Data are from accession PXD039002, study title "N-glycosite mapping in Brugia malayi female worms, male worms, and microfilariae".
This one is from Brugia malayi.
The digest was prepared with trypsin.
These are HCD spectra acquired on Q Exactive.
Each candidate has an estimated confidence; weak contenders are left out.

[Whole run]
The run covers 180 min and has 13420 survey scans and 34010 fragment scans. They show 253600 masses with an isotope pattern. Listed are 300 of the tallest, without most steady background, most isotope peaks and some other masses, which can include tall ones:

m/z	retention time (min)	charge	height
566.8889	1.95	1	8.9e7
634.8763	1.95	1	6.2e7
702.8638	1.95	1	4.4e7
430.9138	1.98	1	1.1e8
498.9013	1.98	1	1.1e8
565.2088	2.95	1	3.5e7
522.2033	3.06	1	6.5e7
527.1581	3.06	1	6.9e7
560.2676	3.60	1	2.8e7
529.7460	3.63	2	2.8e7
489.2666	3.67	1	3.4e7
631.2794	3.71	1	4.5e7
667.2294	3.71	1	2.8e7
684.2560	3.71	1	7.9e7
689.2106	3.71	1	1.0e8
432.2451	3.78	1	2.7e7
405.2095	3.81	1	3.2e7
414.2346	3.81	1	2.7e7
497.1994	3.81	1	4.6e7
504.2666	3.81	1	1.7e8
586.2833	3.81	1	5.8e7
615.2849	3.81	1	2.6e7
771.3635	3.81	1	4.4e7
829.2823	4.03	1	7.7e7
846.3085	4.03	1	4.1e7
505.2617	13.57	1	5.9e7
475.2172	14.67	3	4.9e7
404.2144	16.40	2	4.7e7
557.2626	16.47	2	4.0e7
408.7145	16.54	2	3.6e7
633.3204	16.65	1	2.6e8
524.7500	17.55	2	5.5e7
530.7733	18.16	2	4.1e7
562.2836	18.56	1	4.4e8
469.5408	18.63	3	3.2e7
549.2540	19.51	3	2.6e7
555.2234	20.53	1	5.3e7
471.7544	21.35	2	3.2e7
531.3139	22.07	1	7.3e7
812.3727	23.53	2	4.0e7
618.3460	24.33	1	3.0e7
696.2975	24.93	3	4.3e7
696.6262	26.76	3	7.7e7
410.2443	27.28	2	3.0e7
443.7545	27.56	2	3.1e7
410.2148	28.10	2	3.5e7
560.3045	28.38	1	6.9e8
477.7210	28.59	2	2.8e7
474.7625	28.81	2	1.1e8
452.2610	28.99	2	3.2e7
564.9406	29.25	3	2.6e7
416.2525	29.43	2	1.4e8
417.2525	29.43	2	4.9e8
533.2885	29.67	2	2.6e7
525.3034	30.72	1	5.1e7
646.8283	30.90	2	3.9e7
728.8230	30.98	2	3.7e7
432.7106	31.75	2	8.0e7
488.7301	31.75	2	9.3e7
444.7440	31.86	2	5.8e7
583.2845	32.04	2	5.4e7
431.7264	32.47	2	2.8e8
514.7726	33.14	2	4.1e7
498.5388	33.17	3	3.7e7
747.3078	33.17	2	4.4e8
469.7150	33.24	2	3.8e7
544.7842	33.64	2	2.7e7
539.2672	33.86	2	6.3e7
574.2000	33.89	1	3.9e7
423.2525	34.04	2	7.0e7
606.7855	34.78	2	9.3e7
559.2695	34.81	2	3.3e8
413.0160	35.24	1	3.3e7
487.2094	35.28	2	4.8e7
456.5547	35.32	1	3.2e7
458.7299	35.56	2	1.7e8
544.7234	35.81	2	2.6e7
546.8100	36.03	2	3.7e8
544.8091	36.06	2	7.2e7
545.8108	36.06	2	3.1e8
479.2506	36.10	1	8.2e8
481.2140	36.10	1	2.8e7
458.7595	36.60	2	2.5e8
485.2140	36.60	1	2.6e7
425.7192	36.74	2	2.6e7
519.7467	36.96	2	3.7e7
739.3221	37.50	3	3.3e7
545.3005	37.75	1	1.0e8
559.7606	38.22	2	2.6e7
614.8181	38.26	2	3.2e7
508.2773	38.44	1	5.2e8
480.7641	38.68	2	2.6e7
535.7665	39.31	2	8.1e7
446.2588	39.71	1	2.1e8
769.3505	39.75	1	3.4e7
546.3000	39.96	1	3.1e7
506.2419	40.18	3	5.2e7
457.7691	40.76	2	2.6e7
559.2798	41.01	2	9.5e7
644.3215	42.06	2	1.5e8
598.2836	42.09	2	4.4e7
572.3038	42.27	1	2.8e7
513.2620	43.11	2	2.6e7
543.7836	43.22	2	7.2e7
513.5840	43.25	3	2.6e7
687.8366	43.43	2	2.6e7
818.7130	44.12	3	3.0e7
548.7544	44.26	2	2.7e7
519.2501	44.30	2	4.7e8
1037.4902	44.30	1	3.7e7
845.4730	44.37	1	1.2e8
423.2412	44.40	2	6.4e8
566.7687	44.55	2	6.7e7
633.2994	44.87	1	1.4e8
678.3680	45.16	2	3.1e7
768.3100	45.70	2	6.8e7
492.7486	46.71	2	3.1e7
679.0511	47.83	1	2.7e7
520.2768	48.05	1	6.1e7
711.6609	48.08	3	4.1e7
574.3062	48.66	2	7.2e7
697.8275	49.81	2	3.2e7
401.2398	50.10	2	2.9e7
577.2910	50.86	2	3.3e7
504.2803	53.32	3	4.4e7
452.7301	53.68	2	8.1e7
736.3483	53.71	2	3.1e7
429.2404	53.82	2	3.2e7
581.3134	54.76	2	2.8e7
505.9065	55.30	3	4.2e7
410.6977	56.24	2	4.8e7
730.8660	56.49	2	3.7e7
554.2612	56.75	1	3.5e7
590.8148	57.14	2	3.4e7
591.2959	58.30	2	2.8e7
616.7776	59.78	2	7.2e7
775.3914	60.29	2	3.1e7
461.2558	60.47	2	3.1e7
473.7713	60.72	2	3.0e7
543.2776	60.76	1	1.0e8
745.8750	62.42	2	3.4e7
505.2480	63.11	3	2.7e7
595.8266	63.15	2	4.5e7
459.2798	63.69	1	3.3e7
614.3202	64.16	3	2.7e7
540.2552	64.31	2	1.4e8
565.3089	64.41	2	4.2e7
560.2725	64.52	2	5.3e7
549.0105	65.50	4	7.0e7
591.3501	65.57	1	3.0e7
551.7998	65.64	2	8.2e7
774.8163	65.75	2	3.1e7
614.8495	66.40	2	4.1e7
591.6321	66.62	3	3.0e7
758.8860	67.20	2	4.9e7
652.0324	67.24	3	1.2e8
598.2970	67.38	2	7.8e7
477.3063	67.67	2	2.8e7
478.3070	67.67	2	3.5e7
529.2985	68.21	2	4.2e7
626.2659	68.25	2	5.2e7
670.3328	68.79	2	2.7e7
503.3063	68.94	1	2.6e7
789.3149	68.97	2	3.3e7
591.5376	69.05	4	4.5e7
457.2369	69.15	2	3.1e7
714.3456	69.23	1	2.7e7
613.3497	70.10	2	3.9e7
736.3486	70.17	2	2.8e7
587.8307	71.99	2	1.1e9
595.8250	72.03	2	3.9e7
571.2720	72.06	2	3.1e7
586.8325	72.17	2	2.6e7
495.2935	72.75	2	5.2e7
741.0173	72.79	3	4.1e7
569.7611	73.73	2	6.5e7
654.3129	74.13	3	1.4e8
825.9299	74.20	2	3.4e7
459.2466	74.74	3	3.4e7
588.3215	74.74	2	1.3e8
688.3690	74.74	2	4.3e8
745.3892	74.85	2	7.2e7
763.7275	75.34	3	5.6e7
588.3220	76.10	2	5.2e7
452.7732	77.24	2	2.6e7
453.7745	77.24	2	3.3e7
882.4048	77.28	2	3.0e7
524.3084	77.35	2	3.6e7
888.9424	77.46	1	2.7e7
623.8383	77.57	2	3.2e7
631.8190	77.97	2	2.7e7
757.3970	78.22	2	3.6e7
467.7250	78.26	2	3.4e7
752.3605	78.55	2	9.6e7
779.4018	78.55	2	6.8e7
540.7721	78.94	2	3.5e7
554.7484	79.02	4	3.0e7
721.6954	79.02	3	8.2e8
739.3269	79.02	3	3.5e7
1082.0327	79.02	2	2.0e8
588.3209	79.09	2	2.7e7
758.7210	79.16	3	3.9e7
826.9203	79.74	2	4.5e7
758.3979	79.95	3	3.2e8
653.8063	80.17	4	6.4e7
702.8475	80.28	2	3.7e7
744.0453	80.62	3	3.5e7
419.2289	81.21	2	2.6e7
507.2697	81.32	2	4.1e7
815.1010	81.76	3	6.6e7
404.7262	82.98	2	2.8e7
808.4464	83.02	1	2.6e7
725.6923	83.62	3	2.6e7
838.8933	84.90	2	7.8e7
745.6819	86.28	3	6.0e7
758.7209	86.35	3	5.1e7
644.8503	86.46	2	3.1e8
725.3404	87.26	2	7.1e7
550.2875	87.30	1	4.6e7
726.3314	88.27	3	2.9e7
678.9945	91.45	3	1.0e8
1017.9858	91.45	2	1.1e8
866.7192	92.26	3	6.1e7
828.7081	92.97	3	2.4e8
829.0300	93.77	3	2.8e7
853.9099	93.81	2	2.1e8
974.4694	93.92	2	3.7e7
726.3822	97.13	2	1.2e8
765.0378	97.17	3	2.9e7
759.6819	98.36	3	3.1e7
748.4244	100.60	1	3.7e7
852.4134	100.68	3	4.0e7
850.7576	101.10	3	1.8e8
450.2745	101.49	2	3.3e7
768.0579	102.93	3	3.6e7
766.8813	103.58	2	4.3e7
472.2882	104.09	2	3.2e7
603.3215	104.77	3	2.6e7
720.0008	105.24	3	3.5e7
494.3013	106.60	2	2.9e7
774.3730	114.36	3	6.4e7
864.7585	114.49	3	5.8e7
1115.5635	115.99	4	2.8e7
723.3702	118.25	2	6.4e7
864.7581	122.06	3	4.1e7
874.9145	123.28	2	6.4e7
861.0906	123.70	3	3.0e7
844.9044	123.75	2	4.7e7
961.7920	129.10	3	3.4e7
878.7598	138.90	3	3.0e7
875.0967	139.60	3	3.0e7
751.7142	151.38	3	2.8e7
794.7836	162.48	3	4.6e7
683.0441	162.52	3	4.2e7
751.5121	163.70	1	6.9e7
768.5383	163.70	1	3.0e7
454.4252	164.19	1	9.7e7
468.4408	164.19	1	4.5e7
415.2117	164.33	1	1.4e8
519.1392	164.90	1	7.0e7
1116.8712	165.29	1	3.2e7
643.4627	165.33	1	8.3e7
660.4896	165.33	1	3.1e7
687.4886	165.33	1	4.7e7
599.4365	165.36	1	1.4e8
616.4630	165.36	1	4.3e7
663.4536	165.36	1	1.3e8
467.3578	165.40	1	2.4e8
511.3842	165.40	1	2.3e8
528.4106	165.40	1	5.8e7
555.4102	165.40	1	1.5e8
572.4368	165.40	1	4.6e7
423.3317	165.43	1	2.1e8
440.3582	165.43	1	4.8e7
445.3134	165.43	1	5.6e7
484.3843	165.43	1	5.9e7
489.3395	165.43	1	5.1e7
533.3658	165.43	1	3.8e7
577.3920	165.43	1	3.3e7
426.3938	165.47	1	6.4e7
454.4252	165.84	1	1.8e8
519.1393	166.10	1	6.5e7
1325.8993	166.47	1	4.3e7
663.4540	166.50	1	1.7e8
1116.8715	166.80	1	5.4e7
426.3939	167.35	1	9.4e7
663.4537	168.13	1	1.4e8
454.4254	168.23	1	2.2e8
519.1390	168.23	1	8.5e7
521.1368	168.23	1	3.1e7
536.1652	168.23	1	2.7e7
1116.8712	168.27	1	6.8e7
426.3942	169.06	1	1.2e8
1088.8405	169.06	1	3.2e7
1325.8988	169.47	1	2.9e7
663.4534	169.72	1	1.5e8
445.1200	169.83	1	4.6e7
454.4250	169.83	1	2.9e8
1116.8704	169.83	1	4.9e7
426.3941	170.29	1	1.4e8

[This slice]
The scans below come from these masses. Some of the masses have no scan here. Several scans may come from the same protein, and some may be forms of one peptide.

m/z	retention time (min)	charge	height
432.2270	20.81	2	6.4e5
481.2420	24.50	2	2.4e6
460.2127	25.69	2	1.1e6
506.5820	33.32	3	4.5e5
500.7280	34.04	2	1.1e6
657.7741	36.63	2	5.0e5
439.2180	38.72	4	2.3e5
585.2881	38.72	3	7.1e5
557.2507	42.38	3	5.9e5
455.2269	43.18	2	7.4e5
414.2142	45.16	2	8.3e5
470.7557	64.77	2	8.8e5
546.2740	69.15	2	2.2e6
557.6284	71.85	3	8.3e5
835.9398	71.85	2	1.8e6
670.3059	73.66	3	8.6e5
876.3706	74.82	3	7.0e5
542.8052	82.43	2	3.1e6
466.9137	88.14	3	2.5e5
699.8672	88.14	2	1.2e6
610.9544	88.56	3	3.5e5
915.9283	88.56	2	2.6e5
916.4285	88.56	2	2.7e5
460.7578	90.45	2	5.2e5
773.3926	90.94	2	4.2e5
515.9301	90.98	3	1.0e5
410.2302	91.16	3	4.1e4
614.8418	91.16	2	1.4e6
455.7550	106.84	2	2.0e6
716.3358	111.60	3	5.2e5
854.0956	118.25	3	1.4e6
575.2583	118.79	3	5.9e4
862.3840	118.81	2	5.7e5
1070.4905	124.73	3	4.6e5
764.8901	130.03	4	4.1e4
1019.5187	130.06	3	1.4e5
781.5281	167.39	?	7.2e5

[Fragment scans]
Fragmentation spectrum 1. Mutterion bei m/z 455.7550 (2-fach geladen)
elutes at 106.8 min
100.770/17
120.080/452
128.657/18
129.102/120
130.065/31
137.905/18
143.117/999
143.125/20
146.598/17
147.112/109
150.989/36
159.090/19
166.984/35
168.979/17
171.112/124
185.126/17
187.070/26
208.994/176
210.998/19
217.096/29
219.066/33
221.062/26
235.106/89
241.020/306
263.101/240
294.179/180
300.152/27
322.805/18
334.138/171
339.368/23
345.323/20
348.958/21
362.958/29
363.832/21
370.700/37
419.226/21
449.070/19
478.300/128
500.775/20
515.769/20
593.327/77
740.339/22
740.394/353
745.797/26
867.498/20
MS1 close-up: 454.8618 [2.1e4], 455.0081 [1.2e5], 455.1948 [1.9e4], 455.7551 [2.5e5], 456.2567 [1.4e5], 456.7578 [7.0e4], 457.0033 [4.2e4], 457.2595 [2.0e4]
Top hit: GIFDALFK, high
Assigned peaks: immonium F 120.080, y1-18 129.102, a2 143.117, y1 147.112, b2 171.112, int AL 185.126, int DA 187.070, int FD-28 235.106, int FD 263.101, y2 294.179, int DAL 300.152, int FDA 334.138, y6(2+) 370.700, y4 478.300, y5 593.327, y6 740.394

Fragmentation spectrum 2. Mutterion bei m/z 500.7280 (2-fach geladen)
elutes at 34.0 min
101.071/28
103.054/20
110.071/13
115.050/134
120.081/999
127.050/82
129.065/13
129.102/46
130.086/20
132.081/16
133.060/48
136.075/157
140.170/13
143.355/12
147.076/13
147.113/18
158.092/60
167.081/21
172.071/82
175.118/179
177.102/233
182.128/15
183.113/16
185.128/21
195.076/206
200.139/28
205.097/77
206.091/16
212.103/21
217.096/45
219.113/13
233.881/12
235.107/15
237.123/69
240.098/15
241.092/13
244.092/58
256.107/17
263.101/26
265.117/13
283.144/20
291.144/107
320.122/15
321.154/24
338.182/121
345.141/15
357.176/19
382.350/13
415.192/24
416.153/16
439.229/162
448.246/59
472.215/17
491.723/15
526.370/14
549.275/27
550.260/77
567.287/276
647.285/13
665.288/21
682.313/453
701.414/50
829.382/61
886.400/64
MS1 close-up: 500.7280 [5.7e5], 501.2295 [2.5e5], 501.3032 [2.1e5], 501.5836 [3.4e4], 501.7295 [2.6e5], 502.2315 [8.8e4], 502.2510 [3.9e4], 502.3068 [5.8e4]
Top hit: GGGFDQTYR, high
Assigned peaks: immonium Q 101.071, b2 115.050, immonium F 120.081, immonium Y 136.075, y1-17 158.092, b3 172.071, y1 175.118, int GF-28 177.102, int GF 205.097, int FD-28 235.107, int TY-28 237.123, int DQ 244.092, int FD 263.101, int TY 265.117, int GFD 320.122, y2-17 321.154, y2 338.182, int DQT 345.141, y6(2+) 415.192, b5-18 416.153, y3 439.229, y8(2+) 472.215, prec-18(2+) 491.723, y4-18 549.275, y4-17 550.260, y4 567.287, y5-17 665.288, y5 682.313, y6 829.382, y7 886.400

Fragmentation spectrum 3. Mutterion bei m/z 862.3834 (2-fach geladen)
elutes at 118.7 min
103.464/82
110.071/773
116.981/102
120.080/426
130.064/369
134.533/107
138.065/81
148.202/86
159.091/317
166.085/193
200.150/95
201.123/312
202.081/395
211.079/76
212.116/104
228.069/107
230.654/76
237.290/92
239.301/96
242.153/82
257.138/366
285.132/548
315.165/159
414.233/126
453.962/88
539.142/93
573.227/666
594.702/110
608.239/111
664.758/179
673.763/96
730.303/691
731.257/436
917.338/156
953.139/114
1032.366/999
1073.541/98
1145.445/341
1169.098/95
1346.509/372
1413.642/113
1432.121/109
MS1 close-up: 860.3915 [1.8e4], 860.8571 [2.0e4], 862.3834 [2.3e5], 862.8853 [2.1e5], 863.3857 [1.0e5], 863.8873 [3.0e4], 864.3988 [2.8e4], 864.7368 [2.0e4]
Top hit: HFSDEDWDISNLVF, high
Assigned peaks: immonium H 110.071, immonium F 120.080, immonium W 159.091, y1 166.085, int IS 201.123, int SN 202.081, a2 257.138, b2 285.132, int ISN 315.165, int SNLV 414.233, b9(2+) 573.227, b11-18(2+) 664.758, b11(2+) 673.763, b12(2+) 730.303, b6 731.257, b7 917.338, b8 1032.366, b9 1145.445, b11 1346.509

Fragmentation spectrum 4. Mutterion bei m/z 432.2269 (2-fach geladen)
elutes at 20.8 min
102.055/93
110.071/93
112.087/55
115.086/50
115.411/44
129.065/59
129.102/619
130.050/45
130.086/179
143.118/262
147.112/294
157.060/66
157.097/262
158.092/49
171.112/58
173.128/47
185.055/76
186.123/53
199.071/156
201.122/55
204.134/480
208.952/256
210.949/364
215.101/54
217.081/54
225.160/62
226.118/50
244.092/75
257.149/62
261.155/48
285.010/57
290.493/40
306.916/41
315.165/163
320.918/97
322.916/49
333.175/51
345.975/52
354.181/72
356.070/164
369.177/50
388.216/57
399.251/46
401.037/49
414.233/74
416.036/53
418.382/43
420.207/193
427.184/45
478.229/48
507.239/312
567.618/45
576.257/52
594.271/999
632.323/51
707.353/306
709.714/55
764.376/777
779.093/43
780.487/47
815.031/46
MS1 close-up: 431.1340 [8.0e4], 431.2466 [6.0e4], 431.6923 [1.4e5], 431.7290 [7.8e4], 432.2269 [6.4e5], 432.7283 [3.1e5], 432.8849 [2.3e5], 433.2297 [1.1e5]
Top hit: VGISSSEGK, high
Assigned peaks: immonium E 102.055, a2 129.102, y1-17 130.086, int GI-28 143.118, y1 147.112, b2 157.097, int GI 171.112, int IS-28 173.128, y2-18 186.123, int SE-18 199.071, int IS 201.122, y2 204.134, int SE 217.081, y3-18 315.165, y3 333.175, y7(2+) 354.181, y4 420.207, y5 507.239, y6-18 576.257, y6 594.271, y7 707.353, y8 764.376

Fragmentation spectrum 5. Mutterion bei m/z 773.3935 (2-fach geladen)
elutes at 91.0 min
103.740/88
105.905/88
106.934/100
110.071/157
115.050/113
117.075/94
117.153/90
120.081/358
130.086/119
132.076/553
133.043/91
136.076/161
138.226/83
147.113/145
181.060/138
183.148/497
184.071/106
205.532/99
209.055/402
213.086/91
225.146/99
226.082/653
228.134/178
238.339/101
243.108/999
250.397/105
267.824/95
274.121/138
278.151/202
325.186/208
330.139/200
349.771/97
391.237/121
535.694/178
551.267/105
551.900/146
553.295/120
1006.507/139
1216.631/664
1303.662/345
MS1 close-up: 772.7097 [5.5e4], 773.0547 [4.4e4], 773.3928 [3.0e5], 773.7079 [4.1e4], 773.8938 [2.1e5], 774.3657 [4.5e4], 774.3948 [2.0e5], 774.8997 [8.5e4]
Top hit: NQSPINLDLC[+57.0215]LMK, high
Assigned peaks: y1-17 130.086, immonium C(cam) 133.043, y1 147.113, b2-17 226.082, int IN 228.134, b2 243.108, int LC[+57.0215] 274.121, y2 278.151, int PIN 325.186, b3 330.139, y3 391.237, y4 551.267, int PINLD 553.295, y8 1006.507, y10 1216.631, y11 1303.662

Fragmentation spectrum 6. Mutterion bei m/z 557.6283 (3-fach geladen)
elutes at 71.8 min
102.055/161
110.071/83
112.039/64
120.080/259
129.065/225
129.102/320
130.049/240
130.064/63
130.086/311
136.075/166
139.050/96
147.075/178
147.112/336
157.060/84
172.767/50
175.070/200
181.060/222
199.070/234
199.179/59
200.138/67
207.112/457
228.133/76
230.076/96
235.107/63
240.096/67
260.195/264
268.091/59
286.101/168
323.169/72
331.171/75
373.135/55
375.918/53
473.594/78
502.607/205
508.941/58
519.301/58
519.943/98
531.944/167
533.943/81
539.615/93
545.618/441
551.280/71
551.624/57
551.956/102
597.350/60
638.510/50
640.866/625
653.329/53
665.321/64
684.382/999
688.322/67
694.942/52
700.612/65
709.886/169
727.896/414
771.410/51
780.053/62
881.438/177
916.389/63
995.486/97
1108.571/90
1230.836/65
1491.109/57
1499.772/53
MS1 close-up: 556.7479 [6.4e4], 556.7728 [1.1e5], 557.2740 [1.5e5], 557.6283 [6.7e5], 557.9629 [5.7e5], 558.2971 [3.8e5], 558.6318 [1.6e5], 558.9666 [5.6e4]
Top hit: [+42.0106]-SSSSSRPPQLDNLLK, high
Assigned peaks: a1 102.055, y1-18 129.102, b1 130.049, y1-17 130.086, int SS-28 147.075, y1 147.112, int SS-18 157.060, int SS 175.070, b2-18 199.070, int NL-28 200.138, int NL 228.133, int DN 230.076, y2 260.195, b3-18 286.101, int PPQ 323.169, int SSR 331.171, b4-18 373.135, y9(2+) 519.301, int PPQLD 551.280, prec-18(3+) 551.624, prec-18(3+) M+1 551.956, y10(2+) 597.350, y11(2+) 640.866, int PPQLDN 665.321, y12(2+) 684.382, y13(2+) 727.896, y14(2+) 771.410

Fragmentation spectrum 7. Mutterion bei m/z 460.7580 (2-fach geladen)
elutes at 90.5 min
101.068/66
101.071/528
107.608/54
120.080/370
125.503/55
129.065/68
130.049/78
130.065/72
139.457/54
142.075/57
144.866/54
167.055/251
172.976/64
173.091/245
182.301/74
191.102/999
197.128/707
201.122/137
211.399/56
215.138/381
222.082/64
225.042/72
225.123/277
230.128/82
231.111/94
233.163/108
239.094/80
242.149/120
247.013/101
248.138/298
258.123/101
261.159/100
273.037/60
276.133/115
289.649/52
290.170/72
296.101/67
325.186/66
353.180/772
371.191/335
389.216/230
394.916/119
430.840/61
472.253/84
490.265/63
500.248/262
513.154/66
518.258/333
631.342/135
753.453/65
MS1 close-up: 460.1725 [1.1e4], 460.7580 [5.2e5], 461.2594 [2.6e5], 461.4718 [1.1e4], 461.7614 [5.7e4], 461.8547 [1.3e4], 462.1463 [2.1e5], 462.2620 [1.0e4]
Top hit: EIQFIVTA, high
Assigned peaks: immonium Q 101.071, immonium F 120.080, y2-18 173.091, y2 191.102, int VT 201.122, a2 215.138, b2-18 225.123, int FI-28 233.163, int IQ 242.149, int QF-28 248.138, int FI 261.159, int QF 276.133, y3 290.170, b3-18 353.180, b3 371.191, int IQF 389.216, a4 490.265, b4-18 500.248, b4 518.258, b5 631.342

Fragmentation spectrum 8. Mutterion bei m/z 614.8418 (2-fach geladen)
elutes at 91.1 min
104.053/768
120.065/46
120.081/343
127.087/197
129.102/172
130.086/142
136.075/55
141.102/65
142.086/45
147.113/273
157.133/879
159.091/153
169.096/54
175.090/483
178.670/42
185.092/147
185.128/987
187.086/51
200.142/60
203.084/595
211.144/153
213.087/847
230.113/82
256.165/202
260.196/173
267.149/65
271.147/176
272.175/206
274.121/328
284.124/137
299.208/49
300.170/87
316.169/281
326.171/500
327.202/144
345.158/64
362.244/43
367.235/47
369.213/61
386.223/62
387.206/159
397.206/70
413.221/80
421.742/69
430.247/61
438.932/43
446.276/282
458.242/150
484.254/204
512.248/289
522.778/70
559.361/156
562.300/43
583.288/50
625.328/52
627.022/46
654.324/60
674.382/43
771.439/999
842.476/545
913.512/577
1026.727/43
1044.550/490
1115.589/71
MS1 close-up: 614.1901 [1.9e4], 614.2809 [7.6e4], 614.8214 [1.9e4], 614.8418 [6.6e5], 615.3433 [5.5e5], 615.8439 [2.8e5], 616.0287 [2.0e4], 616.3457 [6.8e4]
Top hit: LAMAAPDLWIK, high
Assigned peaks: immonium M 104.053, y1-18 129.102, y1-17 130.086, int AP-28 141.102, y1 147.113, a2 157.133, immonium W 159.091, int AP 169.096, int AM-28 175.090, int PD-28 185.092, b2 185.128, int AM 203.084, int PD 213.087, y2 260.196, int LW-28 272.175, int AMA 274.121, int APD 284.124, int LW 300.170, b3 316.169, int PDL 326.171, int AMAA 345.158, y6(2+) 386.223, b4 387.206, int APDL 397.206, y7(2+) 421.742, a5 430.247, y3 446.276, b5 458.242, int PDLW 512.248, y9(2+) 522.778, y4 559.361, y5 674.382, y6 771.439, y7 842.476, y8 913.512, y9 1044.550, y10 1115.589

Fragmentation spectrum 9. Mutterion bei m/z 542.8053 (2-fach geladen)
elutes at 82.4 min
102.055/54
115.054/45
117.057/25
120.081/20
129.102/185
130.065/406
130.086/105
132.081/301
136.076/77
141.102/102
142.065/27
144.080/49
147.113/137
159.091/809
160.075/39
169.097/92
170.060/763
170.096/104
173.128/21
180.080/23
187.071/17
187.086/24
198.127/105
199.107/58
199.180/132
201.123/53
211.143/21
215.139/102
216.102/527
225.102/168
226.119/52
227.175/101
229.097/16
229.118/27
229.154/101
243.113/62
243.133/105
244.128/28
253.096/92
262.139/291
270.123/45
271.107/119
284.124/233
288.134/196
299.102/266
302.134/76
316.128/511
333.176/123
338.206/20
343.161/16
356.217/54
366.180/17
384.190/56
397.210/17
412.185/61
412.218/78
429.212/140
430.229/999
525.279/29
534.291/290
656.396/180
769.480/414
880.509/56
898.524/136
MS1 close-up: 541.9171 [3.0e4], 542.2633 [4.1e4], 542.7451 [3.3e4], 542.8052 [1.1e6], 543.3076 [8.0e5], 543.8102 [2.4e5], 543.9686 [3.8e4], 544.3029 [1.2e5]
Top hit: WELIIPADK, high
Assigned peaks: immonium E 102.055, y1-18 129.102, y1-17 130.086, int PA-28 141.102, y1 147.113, immonium W 159.091, int PA 169.097, int AD 187.071, int LI-28 199.180, int IP 211.143, int EL-28 215.139, int LI 227.175, int EL 243.133, y2-18 244.128, y2 262.139, int PAD 284.124, a2 288.134, b2 316.128, y3 333.176, int ELI-18 338.206, int ELI 356.217, int IPAD 397.210, y4-18 412.218, b3 429.212, y4 430.229, prec-17(2+) 534.291, y6 656.396, y7 769.480, y8-18 880.509, y8 898.524

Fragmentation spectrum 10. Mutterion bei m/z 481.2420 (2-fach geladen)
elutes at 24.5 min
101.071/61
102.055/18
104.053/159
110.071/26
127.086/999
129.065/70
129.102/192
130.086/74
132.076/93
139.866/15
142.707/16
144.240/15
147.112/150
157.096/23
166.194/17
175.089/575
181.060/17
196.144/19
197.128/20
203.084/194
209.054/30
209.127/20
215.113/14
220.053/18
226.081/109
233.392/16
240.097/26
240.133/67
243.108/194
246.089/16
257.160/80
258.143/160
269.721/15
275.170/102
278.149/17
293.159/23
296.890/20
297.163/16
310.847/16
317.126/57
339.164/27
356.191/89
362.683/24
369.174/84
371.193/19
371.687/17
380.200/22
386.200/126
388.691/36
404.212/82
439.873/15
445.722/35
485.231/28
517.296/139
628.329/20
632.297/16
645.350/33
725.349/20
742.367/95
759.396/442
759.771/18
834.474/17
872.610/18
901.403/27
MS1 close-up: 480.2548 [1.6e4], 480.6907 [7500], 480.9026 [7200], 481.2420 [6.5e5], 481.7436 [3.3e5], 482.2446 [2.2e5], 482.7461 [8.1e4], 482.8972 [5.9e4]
Top hit: AMNQLEQK, high
Assigned peaks: immonium Q 101.071, immonium E 102.055, immonium M 104.053, y1-18 129.102, y1-17 130.086, y1 147.112, a2 175.089, b2 203.084, int NQ-28 215.113, int NQ 243.108, int MN 246.089, y2-18 257.160, y2-17 258.143, y2 275.170, b3 317.126, int NQL 356.191, y6-18(2+) 371.193, y6-17(2+) 371.687, y6(2+) 380.200, y3-18 386.200, y3 404.212, y7(2+) 445.722, int NQLE 485.231, y4 517.296, y5-17 628.329, y5 645.350, y6-17 742.367, y6 759.396

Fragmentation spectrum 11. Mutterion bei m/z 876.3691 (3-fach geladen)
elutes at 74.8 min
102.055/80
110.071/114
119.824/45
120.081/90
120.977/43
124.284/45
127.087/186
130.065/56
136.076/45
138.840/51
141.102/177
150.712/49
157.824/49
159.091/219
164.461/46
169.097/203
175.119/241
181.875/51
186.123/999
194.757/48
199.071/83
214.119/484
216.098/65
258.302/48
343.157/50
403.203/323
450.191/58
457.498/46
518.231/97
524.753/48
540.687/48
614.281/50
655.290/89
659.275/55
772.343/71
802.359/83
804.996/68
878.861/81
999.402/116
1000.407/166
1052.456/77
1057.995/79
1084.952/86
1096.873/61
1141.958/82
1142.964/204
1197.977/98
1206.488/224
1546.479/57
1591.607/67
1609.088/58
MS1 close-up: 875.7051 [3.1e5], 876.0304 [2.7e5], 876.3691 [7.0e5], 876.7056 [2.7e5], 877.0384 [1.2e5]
Top hit: NVEDGLN[+0.9840]EWDGTQNSYFHDNNR selected as M+2, low; else NVEDGLNEWDGTQN[+0.9840]SYFHDNNR selected as M+2, low; else NVEDGLNEWDGTQ[+0.9840]NSYFHDNNR selected as M+2, very low
Assigned peaks (first sequence): immonium E 102.055, immonium H 110.071, immonium F 120.081, immonium Y 136.076, immonium W 159.091, y1 175.119, a2 186.123, b2 214.119, b3 343.157, y3 403.203, y4 518.231, y5 655.290, y6 802.359, y16(2+) 999.402, y8 1052.456, y19(2+) 1141.958, y20-17(2+) 1197.977, y20(2+) 1206.488

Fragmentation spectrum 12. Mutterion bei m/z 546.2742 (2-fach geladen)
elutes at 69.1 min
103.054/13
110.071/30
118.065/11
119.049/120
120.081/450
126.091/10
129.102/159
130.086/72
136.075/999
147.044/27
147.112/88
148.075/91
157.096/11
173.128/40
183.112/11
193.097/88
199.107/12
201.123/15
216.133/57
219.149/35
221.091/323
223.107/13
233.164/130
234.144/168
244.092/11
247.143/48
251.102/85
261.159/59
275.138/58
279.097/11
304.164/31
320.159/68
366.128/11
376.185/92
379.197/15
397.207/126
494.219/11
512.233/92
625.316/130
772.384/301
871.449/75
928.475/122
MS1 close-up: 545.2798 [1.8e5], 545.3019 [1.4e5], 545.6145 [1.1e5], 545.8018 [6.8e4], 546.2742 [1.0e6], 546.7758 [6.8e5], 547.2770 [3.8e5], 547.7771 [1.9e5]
Top hit: YGVFLDYSK, high
Assigned peaks: immonium F 120.081, y1-18 129.102, y1-17 130.086, immonium Y 136.075, y1 147.112, int GV 157.096, a2 193.097, y2-18 216.133, int VF-28 219.149, b2 221.091, int YS-28 223.107, int FL-28 233.164, y2 234.144, int VF 247.143, int YS 251.102, int FL 261.159, int DY 279.097, int GVF 304.164, b3 320.159, int DYS 366.128, int FLD 376.185, y3-18 379.197, y3 397.207, y4-18 494.219, y4 512.233, y5 625.316, y6 772.384, y7 871.449, y8 928.475

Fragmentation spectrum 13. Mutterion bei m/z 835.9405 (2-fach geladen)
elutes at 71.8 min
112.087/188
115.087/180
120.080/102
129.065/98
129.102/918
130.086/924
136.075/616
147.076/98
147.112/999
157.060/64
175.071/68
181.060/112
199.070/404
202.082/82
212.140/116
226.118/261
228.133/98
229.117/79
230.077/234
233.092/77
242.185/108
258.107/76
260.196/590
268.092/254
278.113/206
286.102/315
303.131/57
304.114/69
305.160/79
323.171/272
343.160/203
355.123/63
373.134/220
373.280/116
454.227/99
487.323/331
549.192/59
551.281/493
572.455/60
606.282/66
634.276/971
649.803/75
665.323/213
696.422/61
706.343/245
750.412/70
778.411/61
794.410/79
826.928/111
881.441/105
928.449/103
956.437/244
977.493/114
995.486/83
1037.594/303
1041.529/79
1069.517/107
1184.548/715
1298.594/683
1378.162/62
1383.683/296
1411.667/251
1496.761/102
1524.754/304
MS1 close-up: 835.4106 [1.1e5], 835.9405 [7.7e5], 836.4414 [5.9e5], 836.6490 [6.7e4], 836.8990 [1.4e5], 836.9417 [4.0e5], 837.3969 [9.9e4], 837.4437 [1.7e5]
Top hit: [+42.0106]-SSSSSRPPQLDNLLK, high
Assigned peaks: immonium R-17 112.087, y1-18 129.102, y1-17 130.086, int SS-28 147.076, y1 147.112, int SS-18 157.060, int SS 175.071, b2-18 199.070, int DN-28 202.082, int PQ 226.118, int NL 228.133, int LD 229.117, int DN 230.077, y2-18 242.185, y2 260.196, b3-18 286.102, b3 304.114, int PPQ 323.171, int LDN 343.160, b4-18 373.134, y3 373.280, int PQLD 454.227, y4 487.323, int PPQLD 551.281, a6 606.282, b6 634.276, b12(2+) 649.803, int PPQLDN 665.323, b13(2+) 706.343, prec-18(2+) 826.928, a9 928.449, b9 956.437, y9 1037.594, a10 1041.529, b10 1069.517, b11 1184.548, b12 1298.594, a13 1383.683, b13 1411.667, a14 1496.761, b14 1524.754

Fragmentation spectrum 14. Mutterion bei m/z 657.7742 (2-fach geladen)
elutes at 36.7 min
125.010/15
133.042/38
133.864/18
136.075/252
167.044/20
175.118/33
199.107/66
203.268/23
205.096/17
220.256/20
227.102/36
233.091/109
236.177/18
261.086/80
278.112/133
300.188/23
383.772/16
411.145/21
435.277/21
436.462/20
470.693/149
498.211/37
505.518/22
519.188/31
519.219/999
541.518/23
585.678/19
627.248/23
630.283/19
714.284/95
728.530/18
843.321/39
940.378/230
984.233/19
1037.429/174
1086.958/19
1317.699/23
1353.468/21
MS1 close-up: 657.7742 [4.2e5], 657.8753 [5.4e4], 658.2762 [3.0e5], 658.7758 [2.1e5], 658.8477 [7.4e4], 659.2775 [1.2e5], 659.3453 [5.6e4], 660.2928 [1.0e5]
Top hit: YNPPESEC[+57.0215]YR, high
Assigned peaks: immonium C(cam) 133.042, immonium Y 136.075, y1 175.118, int PE-28 199.107, int PE 227.102, b2-17 261.086, b2 278.112, y7(2+) 470.693, y3 498.211, y8(2+) 519.219, y4 627.248, y5 714.284, y6 843.321, y7 940.378, y8 1037.429

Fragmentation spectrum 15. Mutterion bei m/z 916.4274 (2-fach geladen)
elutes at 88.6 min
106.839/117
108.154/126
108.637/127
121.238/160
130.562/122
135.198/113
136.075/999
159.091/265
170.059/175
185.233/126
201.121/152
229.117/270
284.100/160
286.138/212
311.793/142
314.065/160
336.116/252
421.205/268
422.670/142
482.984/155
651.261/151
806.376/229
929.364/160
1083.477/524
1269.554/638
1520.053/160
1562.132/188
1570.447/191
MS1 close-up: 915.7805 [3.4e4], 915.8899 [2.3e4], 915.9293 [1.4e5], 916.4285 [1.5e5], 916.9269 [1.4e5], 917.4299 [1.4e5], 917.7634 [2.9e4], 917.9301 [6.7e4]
Top hit: LDGYLWNYQTEIC[+57.0215]R selected as M+1, fairly high
Assigned peaks: immonium Y 136.075, immonium W 159.091, a2 201.121, b2 229.117, b3 286.138, int DGY 336.116, y6 806.376, y8 1083.477, y9 1269.554

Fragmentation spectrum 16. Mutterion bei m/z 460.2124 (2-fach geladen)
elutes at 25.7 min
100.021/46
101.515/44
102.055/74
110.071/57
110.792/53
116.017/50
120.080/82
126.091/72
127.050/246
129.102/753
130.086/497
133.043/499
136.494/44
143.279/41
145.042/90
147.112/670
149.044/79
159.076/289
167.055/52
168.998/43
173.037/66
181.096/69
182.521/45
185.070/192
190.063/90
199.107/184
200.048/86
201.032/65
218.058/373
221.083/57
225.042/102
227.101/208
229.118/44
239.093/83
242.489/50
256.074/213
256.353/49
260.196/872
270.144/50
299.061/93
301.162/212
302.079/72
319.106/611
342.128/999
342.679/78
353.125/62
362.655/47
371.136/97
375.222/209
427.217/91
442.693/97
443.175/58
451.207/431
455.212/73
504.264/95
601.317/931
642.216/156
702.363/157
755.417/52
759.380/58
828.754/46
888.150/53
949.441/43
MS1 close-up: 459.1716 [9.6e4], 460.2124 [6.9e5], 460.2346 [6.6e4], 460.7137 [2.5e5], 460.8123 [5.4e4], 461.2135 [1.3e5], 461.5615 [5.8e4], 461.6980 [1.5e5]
Top hit: C[+57.0215]GTPEDLK, high
Assigned peaks: immonium E 102.055, y1-18 129.102, y1-17 130.086, a1 133.043, y1 147.112, int GT 159.076, int TP-18 181.096, a2 190.063, int TP 199.107, b2-18 200.048, b2 218.058, int PE 227.101, int DL 229.118, y2 260.196, y5(2+) 301.162, b3 319.106, int PED 342.128, y6-18(2+) 342.679, y3 375.222, int TPED 443.175, prec-18(2+) 451.207, int PEDL 455.212, y4 504.264, y5 601.317, b6-18 642.216, y6 702.363, y7 759.380

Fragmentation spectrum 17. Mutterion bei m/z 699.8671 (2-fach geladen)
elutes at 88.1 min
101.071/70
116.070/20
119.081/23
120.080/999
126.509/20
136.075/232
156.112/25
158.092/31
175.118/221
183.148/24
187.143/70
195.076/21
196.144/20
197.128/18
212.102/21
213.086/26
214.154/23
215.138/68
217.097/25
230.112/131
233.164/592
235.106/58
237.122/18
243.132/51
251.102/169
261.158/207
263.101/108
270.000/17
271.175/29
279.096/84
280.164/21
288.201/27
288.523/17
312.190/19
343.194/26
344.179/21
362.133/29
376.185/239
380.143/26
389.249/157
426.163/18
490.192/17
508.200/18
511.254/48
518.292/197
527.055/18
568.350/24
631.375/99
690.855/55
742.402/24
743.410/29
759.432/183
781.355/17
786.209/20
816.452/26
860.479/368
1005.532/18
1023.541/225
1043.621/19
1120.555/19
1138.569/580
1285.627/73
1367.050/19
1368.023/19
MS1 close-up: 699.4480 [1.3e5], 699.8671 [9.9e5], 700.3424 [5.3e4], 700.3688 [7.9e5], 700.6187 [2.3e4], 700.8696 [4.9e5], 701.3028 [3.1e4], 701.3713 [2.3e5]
Top hit: LFDYTQIETLR, high
Assigned peaks: immonium Q 101.071, immonium F 120.080, immonium Y 136.075, y1-17 158.092, y1 175.118, int TL-28 187.143, int TL-18 197.128, int TQ-18 212.102, int TL 215.138, int TQ 230.112, a2 233.164, int FD-28 235.106, int IE 243.132, int DY-28 251.102, b2 261.158, int FD 263.101, y2-17 271.175, int DY 279.096, y2 288.201, int TQI 343.194, int IET 344.179, int DYT-18 362.133, b3 376.185, int DYT 380.143, y3 389.249, int FDY 426.163, int DYTQ 508.200, y4 518.292, y5 631.375, prec-18(2+) 690.855, y6-17 742.402, y6 759.432, y7 860.479, y8-18 1005.532, y8 1023.541, y9-18 1120.555, y9 1138.569, y10 1285.627

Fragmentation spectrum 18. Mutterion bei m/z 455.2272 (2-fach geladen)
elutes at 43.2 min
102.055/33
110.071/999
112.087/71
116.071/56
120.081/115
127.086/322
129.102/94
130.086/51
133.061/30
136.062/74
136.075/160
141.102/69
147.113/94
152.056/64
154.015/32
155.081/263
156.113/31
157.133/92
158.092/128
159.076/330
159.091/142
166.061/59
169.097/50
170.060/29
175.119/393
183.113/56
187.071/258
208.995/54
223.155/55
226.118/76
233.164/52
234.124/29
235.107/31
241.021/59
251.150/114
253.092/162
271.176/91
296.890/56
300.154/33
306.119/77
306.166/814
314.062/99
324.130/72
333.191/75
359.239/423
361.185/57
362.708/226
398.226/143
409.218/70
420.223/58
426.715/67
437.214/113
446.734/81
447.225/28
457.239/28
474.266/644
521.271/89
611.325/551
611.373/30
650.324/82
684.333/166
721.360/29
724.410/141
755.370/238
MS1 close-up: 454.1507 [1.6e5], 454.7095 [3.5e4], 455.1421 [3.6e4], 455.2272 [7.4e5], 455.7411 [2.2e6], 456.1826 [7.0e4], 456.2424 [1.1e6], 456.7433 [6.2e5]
Top hit: GPAYTSWK, high
Assigned peaks: a2 127.086, y1-18 129.102, y1-17 130.086, immonium Y 136.075, y1 147.113, b2 155.081, immonium W 159.091, b3 226.118, y2 333.191, y3 420.223, y7(2+) 426.715, y4 521.271, y5 684.333, y6 755.370
Another precursor seems to contribute: DALHDALR, charge 2, m/z 455.74; its peaks: y1 175.119, b2 187.071, b3 300.154, y3 359.239, b4 437.214, y4 474.266, y5 611.325, y6 724.410

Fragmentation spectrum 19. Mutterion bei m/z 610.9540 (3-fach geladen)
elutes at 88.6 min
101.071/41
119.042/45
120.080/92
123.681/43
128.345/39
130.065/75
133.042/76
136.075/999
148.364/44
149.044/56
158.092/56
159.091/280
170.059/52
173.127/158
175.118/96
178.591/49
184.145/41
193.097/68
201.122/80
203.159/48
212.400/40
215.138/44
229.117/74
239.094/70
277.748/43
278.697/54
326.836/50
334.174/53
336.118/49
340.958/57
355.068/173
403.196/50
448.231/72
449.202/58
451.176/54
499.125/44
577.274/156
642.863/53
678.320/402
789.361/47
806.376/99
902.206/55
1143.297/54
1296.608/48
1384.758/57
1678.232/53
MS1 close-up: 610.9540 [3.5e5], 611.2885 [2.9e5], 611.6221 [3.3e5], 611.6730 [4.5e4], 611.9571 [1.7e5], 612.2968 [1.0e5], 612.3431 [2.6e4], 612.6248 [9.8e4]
Top hit: LDGYLWNYQTEIC[+57.0215]R, high
Assigned peaks: immonium Q 101.071, immonium C(cam) 133.042, immonium Y 136.075, y1-17 158.092, immonium W 159.091, y1 175.118, a2 201.122, b2 229.117, int GYL 334.174, int DGY 336.118, y3 448.231, b4 449.202, y4 577.274, y5 678.320, y6 806.376

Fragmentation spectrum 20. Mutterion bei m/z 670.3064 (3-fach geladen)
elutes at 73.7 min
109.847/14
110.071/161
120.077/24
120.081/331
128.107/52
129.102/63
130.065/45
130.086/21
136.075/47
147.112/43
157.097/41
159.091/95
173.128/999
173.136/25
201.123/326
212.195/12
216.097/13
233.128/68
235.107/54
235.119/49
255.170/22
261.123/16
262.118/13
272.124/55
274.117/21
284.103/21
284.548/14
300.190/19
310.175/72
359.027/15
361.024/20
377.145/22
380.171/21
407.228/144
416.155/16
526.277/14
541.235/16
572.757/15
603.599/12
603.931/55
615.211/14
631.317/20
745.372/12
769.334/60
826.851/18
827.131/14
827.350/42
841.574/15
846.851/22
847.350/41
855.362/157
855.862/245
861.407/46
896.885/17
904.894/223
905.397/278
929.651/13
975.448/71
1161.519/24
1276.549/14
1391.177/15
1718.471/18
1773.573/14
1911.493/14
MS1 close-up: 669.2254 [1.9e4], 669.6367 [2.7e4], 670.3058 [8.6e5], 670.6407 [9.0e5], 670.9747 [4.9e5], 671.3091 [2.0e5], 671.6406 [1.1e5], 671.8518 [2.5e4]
Top hit: SLVGDFNDWNTESHPYK, high
Assigned peaks: immonium H 110.071, immonium F 120.081, y1-18 129.102, y1-17 130.086, immonium Y 136.075, y1 147.112, int VG 157.097, immonium W 159.091, a2 173.128, b2 201.123, int NT 216.097, int PY-28 233.128, int HP 235.119, int PY 261.123, int FN 262.118, int VGD 272.124, b3 300.190, y2 310.175, int DFN 377.145, y3 407.228, int NDW 416.155, y4-18 526.277, y9-17(2+) 572.757, y15(3+) 603.599, y5 631.317, y12(2+) 769.334, y13(2+) 826.851, y14-17(2+) 846.851, y14-17(2+) M+1 847.350, y14(2+) 855.362, y14(2+) M+1 855.862, y7 861.407, y15(2+) 904.894, y15(2+) M+1 905.397, y8 975.448, y9 1161.519, y10 1276.549

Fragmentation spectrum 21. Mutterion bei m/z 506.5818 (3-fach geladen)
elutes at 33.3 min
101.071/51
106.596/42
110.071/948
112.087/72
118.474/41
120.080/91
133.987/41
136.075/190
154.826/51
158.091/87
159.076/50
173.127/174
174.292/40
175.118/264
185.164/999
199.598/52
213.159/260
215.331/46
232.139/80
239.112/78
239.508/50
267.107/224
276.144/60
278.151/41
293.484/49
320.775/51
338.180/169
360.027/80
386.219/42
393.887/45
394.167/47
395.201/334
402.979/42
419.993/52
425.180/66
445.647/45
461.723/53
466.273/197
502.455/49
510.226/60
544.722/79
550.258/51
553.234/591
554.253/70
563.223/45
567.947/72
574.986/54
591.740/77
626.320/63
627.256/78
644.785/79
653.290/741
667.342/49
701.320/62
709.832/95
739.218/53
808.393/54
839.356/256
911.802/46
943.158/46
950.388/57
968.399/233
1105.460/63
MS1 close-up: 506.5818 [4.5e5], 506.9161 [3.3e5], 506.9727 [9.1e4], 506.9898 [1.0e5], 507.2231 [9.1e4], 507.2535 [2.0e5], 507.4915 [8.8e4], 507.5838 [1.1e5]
Top hit: VITVHESQNDYGR, high
Assigned peaks: immonium Q 101.071, immonium H 110.071, immonium R-17 112.087, immonium Y 136.075, y1-17 158.091, y1 175.118, a2 185.164, b2 213.159, y2 232.139, int HE-28 239.112, int HE 267.107, int TVH 338.180, y3 395.201, y4 510.226, y9-17(2+) 544.722, y9(2+) 553.234, y11(2+) 653.290, y12-17(2+) 701.320, y12(2+) 709.832, y7 839.356, y8-18 950.388, y8 968.399, y9 1105.460

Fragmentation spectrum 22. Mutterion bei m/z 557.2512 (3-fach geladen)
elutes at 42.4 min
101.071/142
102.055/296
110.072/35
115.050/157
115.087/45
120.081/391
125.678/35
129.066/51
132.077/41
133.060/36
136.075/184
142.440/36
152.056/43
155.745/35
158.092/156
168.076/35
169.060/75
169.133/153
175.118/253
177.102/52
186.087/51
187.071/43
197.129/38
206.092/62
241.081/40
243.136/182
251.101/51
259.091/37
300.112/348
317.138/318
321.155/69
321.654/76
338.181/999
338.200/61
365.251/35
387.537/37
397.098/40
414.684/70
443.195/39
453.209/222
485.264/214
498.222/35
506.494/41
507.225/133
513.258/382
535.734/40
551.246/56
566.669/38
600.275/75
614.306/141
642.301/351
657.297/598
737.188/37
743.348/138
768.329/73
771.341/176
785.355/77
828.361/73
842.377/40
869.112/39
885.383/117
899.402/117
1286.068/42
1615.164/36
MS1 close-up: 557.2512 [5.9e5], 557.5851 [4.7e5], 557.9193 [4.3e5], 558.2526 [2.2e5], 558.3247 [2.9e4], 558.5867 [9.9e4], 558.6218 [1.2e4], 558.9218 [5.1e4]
Top hit: C[+57.0215]RPVEEGGQGFDYR, high
Assigned peaks: immonium Q 101.071, immonium E 102.055, int GG 115.050, immonium F 120.081, immonium Y 136.075, y1-17 158.092, int EG-18 169.060, int PV-28 169.133, y1 175.118, int GQ 186.087, int EG 187.071, int PV 197.129, int EE-18 241.081, int EE 259.091, b2-17 300.112, b2 317.138, y2-17 321.155, b5(2+) 321.654, y2 338.181, b7(2+) 414.684, b8(2+) 443.195, y3 453.209, a4 485.264, b9-18(2+) 498.222, b9(2+) 507.225, b4 513.258, b10(2+) 535.734, prec-18(3+) 551.246, y4 600.275, a5 614.306, b5 642.301, y5 657.297, a6 743.348, y6-17 768.329, b6 771.341, y6 785.355, b7 828.361, y7 842.377, b8 885.383, y8 899.402

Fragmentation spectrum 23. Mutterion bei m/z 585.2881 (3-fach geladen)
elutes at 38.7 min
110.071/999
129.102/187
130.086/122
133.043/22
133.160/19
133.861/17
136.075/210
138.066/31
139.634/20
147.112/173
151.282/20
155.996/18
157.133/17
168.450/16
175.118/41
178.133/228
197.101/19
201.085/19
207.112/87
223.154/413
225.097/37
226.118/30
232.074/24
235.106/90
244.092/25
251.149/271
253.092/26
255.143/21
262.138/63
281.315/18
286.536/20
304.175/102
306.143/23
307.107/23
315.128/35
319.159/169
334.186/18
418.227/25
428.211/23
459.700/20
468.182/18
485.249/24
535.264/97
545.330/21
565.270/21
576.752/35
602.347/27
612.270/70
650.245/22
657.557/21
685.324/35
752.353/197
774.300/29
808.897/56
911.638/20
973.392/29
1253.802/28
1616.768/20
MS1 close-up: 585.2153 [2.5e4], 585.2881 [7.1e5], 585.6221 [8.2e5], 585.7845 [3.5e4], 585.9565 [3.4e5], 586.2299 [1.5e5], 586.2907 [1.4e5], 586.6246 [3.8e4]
Top hit: HIAYAESHDQALVGDK, high
Assigned peaks: immonium H 110.071, y1-18 129.102, y1-17 130.086, immonium Y 136.075, y1 147.112, int SH-28 197.101, int AE 201.085, int AY-28 207.112, a2 223.154, int SH 225.097, int AY 235.106, int DQ 244.092, b2 251.149, int HD 253.092, y2 262.138, b3-18 304.175, int AYA 306.143, int DQA 315.128, y3 319.159, y4 418.227, int DQAL 428.211, int SHDQ 468.182, b4 485.249, y10(2+) 535.264, b10(2+) 576.752, y6 602.347, b11(2+) 612.270, b6 685.324, y14(2+) 752.353, y15(2+) 808.897, y15 1616.768

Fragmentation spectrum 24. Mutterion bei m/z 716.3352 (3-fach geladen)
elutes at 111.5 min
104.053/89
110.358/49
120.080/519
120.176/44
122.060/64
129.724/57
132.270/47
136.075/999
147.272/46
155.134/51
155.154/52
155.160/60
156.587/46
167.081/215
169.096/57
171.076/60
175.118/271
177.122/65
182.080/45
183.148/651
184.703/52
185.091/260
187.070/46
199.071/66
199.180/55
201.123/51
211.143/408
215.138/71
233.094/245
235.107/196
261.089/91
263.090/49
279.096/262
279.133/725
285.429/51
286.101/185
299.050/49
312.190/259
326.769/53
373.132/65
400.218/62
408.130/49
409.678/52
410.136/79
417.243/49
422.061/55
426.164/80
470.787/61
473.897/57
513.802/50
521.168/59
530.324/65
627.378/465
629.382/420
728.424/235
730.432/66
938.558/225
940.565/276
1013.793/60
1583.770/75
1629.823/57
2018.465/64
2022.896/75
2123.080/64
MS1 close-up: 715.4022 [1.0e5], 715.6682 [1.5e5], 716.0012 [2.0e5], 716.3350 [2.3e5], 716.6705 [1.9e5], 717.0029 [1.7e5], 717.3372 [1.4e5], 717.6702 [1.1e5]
Top hit: EMYDFMSDTSPLTPIIER selected as M+2, fairly high
Assigned peaks: immonium M 104.053, immonium F 120.080, immonium Y 136.075, y1 175.118, a2 233.094, b2 261.089, int PLT 312.190, y3-17 400.218, int MYD 410.136, y3 417.243, int YDF 426.164, b4-18 521.168, y4 530.324, y5 627.378, y6 728.424, y8 938.558

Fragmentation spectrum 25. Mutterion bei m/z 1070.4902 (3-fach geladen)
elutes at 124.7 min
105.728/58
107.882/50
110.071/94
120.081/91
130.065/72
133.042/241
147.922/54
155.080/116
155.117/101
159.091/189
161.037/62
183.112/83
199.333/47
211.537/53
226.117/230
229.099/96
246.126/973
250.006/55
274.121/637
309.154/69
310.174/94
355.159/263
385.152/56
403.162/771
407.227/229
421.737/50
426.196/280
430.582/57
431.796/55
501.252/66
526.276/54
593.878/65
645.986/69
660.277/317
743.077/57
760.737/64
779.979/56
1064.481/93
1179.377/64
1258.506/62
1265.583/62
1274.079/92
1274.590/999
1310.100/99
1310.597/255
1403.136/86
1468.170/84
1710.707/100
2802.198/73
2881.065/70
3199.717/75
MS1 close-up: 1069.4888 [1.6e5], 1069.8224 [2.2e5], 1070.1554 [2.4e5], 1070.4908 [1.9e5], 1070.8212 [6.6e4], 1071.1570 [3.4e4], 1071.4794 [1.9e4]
Top hit: C[+57.0215]LEWAPGAEALSLVGDFN[+0.9840]DWNTESHPYK selected as M+2, low; else C[+57.0215]LEWAPGAEALSLVGDFNDWN[+0.9840]TESHPYK selected as M+2, very low
Assigned peaks (first sequence): immonium H 110.071, immonium F 120.081, a1 133.042, int PG 155.080, immonium W 159.091, int APG 226.117, a2 246.126, b2 274.121, y2 310.174, int PGAE 355.159, b3-18 385.152, b3 403.162, y3 407.227, int PGAEA 426.196, y4-18 526.276, b5 660.277, y23-18(2+) 1265.583, y23(2+) 1274.590, y24(2+) 1310.100, y24(2+) M+1 1310.597, y25(2+) 1403.136, y14 1710.707

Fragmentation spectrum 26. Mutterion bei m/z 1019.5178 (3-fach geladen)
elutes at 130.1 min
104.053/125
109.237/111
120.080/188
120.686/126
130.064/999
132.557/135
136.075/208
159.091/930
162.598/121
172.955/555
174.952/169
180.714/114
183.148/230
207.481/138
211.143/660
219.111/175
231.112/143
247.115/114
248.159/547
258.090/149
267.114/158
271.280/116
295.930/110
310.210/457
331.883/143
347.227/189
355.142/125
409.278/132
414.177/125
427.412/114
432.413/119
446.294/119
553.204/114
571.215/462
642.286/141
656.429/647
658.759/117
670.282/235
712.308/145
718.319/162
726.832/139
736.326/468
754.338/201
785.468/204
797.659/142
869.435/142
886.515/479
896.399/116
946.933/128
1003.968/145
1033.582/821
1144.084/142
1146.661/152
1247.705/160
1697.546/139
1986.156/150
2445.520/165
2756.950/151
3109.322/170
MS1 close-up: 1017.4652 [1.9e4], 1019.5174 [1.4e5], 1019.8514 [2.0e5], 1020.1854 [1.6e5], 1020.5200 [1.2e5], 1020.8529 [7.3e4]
Top hit: YMGSLTTPPC[+57.0215]SEVVTWTIFTEPIVVTK, fairly high
Assigned peaks: immonium M 104.053, immonium F 120.080, immonium Y 136.075, immonium W 159.091, y2 248.159, a2 267.114, int PIV 310.210, y3 347.227, int PPC[+57.0215] 355.142, int PIVV 409.278, y4 446.294, int PPC[+57.0215]SE 571.215, y6 656.429, int PPC[+57.0215]SEV 670.282, b7-18 736.326, b7 754.338, y7 785.468, y8 886.515, y9 1033.582, y10 1146.661, y11 1247.705

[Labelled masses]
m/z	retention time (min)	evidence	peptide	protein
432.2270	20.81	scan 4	VGISSSEGK	1,4-alpha-glucan branching enzyme (A0A4E9FA70)
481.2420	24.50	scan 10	AMNQLEQK	1,4-alpha-glucan branching enzyme (A0A4E9FA70)
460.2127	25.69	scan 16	C[+57.0215]GTPEDLK	1,4-alpha-glucan branching enzyme (A0A4E9FA70)
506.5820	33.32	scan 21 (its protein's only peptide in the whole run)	VITVHESQNDYGR	bma-tars-1 (rests on one peptide)
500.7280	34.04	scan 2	GGGFDQTYR	Bma-cah-3
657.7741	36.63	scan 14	YNPPESEC[+57.0215]YR	1,4-alpha-glucan branching enzyme (A0A4E9FA70)
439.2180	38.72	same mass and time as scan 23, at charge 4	HIAYAESHDQALVGDK	1,4-alpha-glucan branching enzyme (A0A4E9FA70)
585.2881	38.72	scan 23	HIAYAESHDQALVGDK	1,4-alpha-glucan branching enzyme (A0A4E9FA70)
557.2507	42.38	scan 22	C[+57.0215]RPVEEGGQGFDYR	1,4-alpha-glucan branching enzyme (A0A4E9FA70)
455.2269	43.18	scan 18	GPAYTSWK	1,4-alpha-glucan branching enzyme (A0A4E9FA70)
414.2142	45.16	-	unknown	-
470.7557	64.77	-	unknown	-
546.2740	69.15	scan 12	YGVFLDYSK	1,4-alpha-glucan branching enzyme (A0A4E9FA70)
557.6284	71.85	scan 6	[+42.0106]-SSSSSRPPQLDNLLK	1,4-alpha-glucan branching enzyme (A0A4E9FA70)
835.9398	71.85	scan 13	[+42.0106]-SSSSSRPPQLDNLLK	1,4-alpha-glucan branching enzyme (A0A4E9FA70)
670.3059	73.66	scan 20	SLVGDFNDWNTESHPYK	1,4-alpha-glucan branching enzyme (A0A4E9FA70)
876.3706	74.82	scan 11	NVEDGLN[+0.9840]EWDGTQNSYFHDNNR selected as M+2 (uncertain)	1,4-alpha-glucan branching enzyme (A0A4E9FA70)
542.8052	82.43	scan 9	WELIIPADK	1,4-alpha-glucan branching enzyme (A0A4E9FA70)
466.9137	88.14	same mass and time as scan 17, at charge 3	LFDYTQIETLR	1,4-alpha-glucan branching enzyme (A0A4E9FA70)
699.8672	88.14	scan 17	LFDYTQIETLR	1,4-alpha-glucan branching enzyme (A0A4E9FA70)
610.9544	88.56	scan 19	LDGYLWNYQTEIC[+57.0215]R	1,4-alpha-glucan branching enzyme (A0A4E9FA70)
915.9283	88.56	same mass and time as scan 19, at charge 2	LDGYLWNYQTEIC[+57.0215]R	1,4-alpha-glucan branching enzyme (A0A4E9FA70)
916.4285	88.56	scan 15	LDGYLWNYQTEIC[+57.0215]R selected as M+1	1,4-alpha-glucan branching enzyme (A0A4E9FA70)
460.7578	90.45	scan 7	EIQFIVTA	Bma-cah-3
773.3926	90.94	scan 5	NQSPINLDLC[+57.0215]LMK	Bma-cah-3
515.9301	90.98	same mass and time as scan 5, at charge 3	NQSPINLDLC[+57.0215]LMK	Bma-cah-3
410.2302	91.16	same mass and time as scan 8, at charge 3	LAMAAPDLWIK	1,4-alpha-glucan branching enzyme (A0A4E9FA70)
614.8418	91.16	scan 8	LAMAAPDLWIK	1,4-alpha-glucan branching enzyme (A0A4E9FA70)
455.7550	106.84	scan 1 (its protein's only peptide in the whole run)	GIFDALFK	Bm5250 (A0A0K0JI47) (rests on one peptide)
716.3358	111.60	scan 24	EMYDFMSDTSPLTPIIER selected as M+2	1,4-alpha-glucan branching enzyme (A0A4E9FA70)
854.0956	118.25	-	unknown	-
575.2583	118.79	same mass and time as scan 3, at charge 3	HFSDEDWDISNLVF	1,4-alpha-glucan branching enzyme (A0A4E9FA70)
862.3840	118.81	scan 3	HFSDEDWDISNLVF	1,4-alpha-glucan branching enzyme (A0A4E9FA70)
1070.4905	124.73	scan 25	C[+57.0215]LEWAPGAEALSLVGDFN[+0.9840]DWNTESHPYK selected as M+2 (uncertain)	1,4-alpha-glucan branching enzyme (A0A4E9FA70)
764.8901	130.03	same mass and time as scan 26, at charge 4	YMGSLTTPPC[+57.0215]SEVVTWTIFTEPIVVTK	Bma-cah-3
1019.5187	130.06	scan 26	YMGSLTTPPC[+57.0215]SEVVTWTIFTEPIVVTK	Bma-cah-3
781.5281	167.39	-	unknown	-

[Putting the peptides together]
- Scans 2, 5, 7 and 26: 4 peptides of Carbonic anhydrase (Bma-cah-3, A0A0I9N4W9). These scans cover residues 26-38, 80-88, 184-210 and 241-248 of its 248 residues.
- Scans 3, 4, 6, 8, 9, 10, 11, 12, 13, 14, 15, 16, 17, 18, 19, 20, 22, 23, 24 and 25: 18 peptides of 1,4-alpha-glucan branching enzyme (Bm5528, A0A4E9FA70). These scans cover residues 2-30, 32-40, 70-97, 104-112, 159-168, 187-195, 246-253, 278-299, 309-319, 404-428, 432-445, 456-471, 481-498, 569-576 and 583-590 of its 687 residues.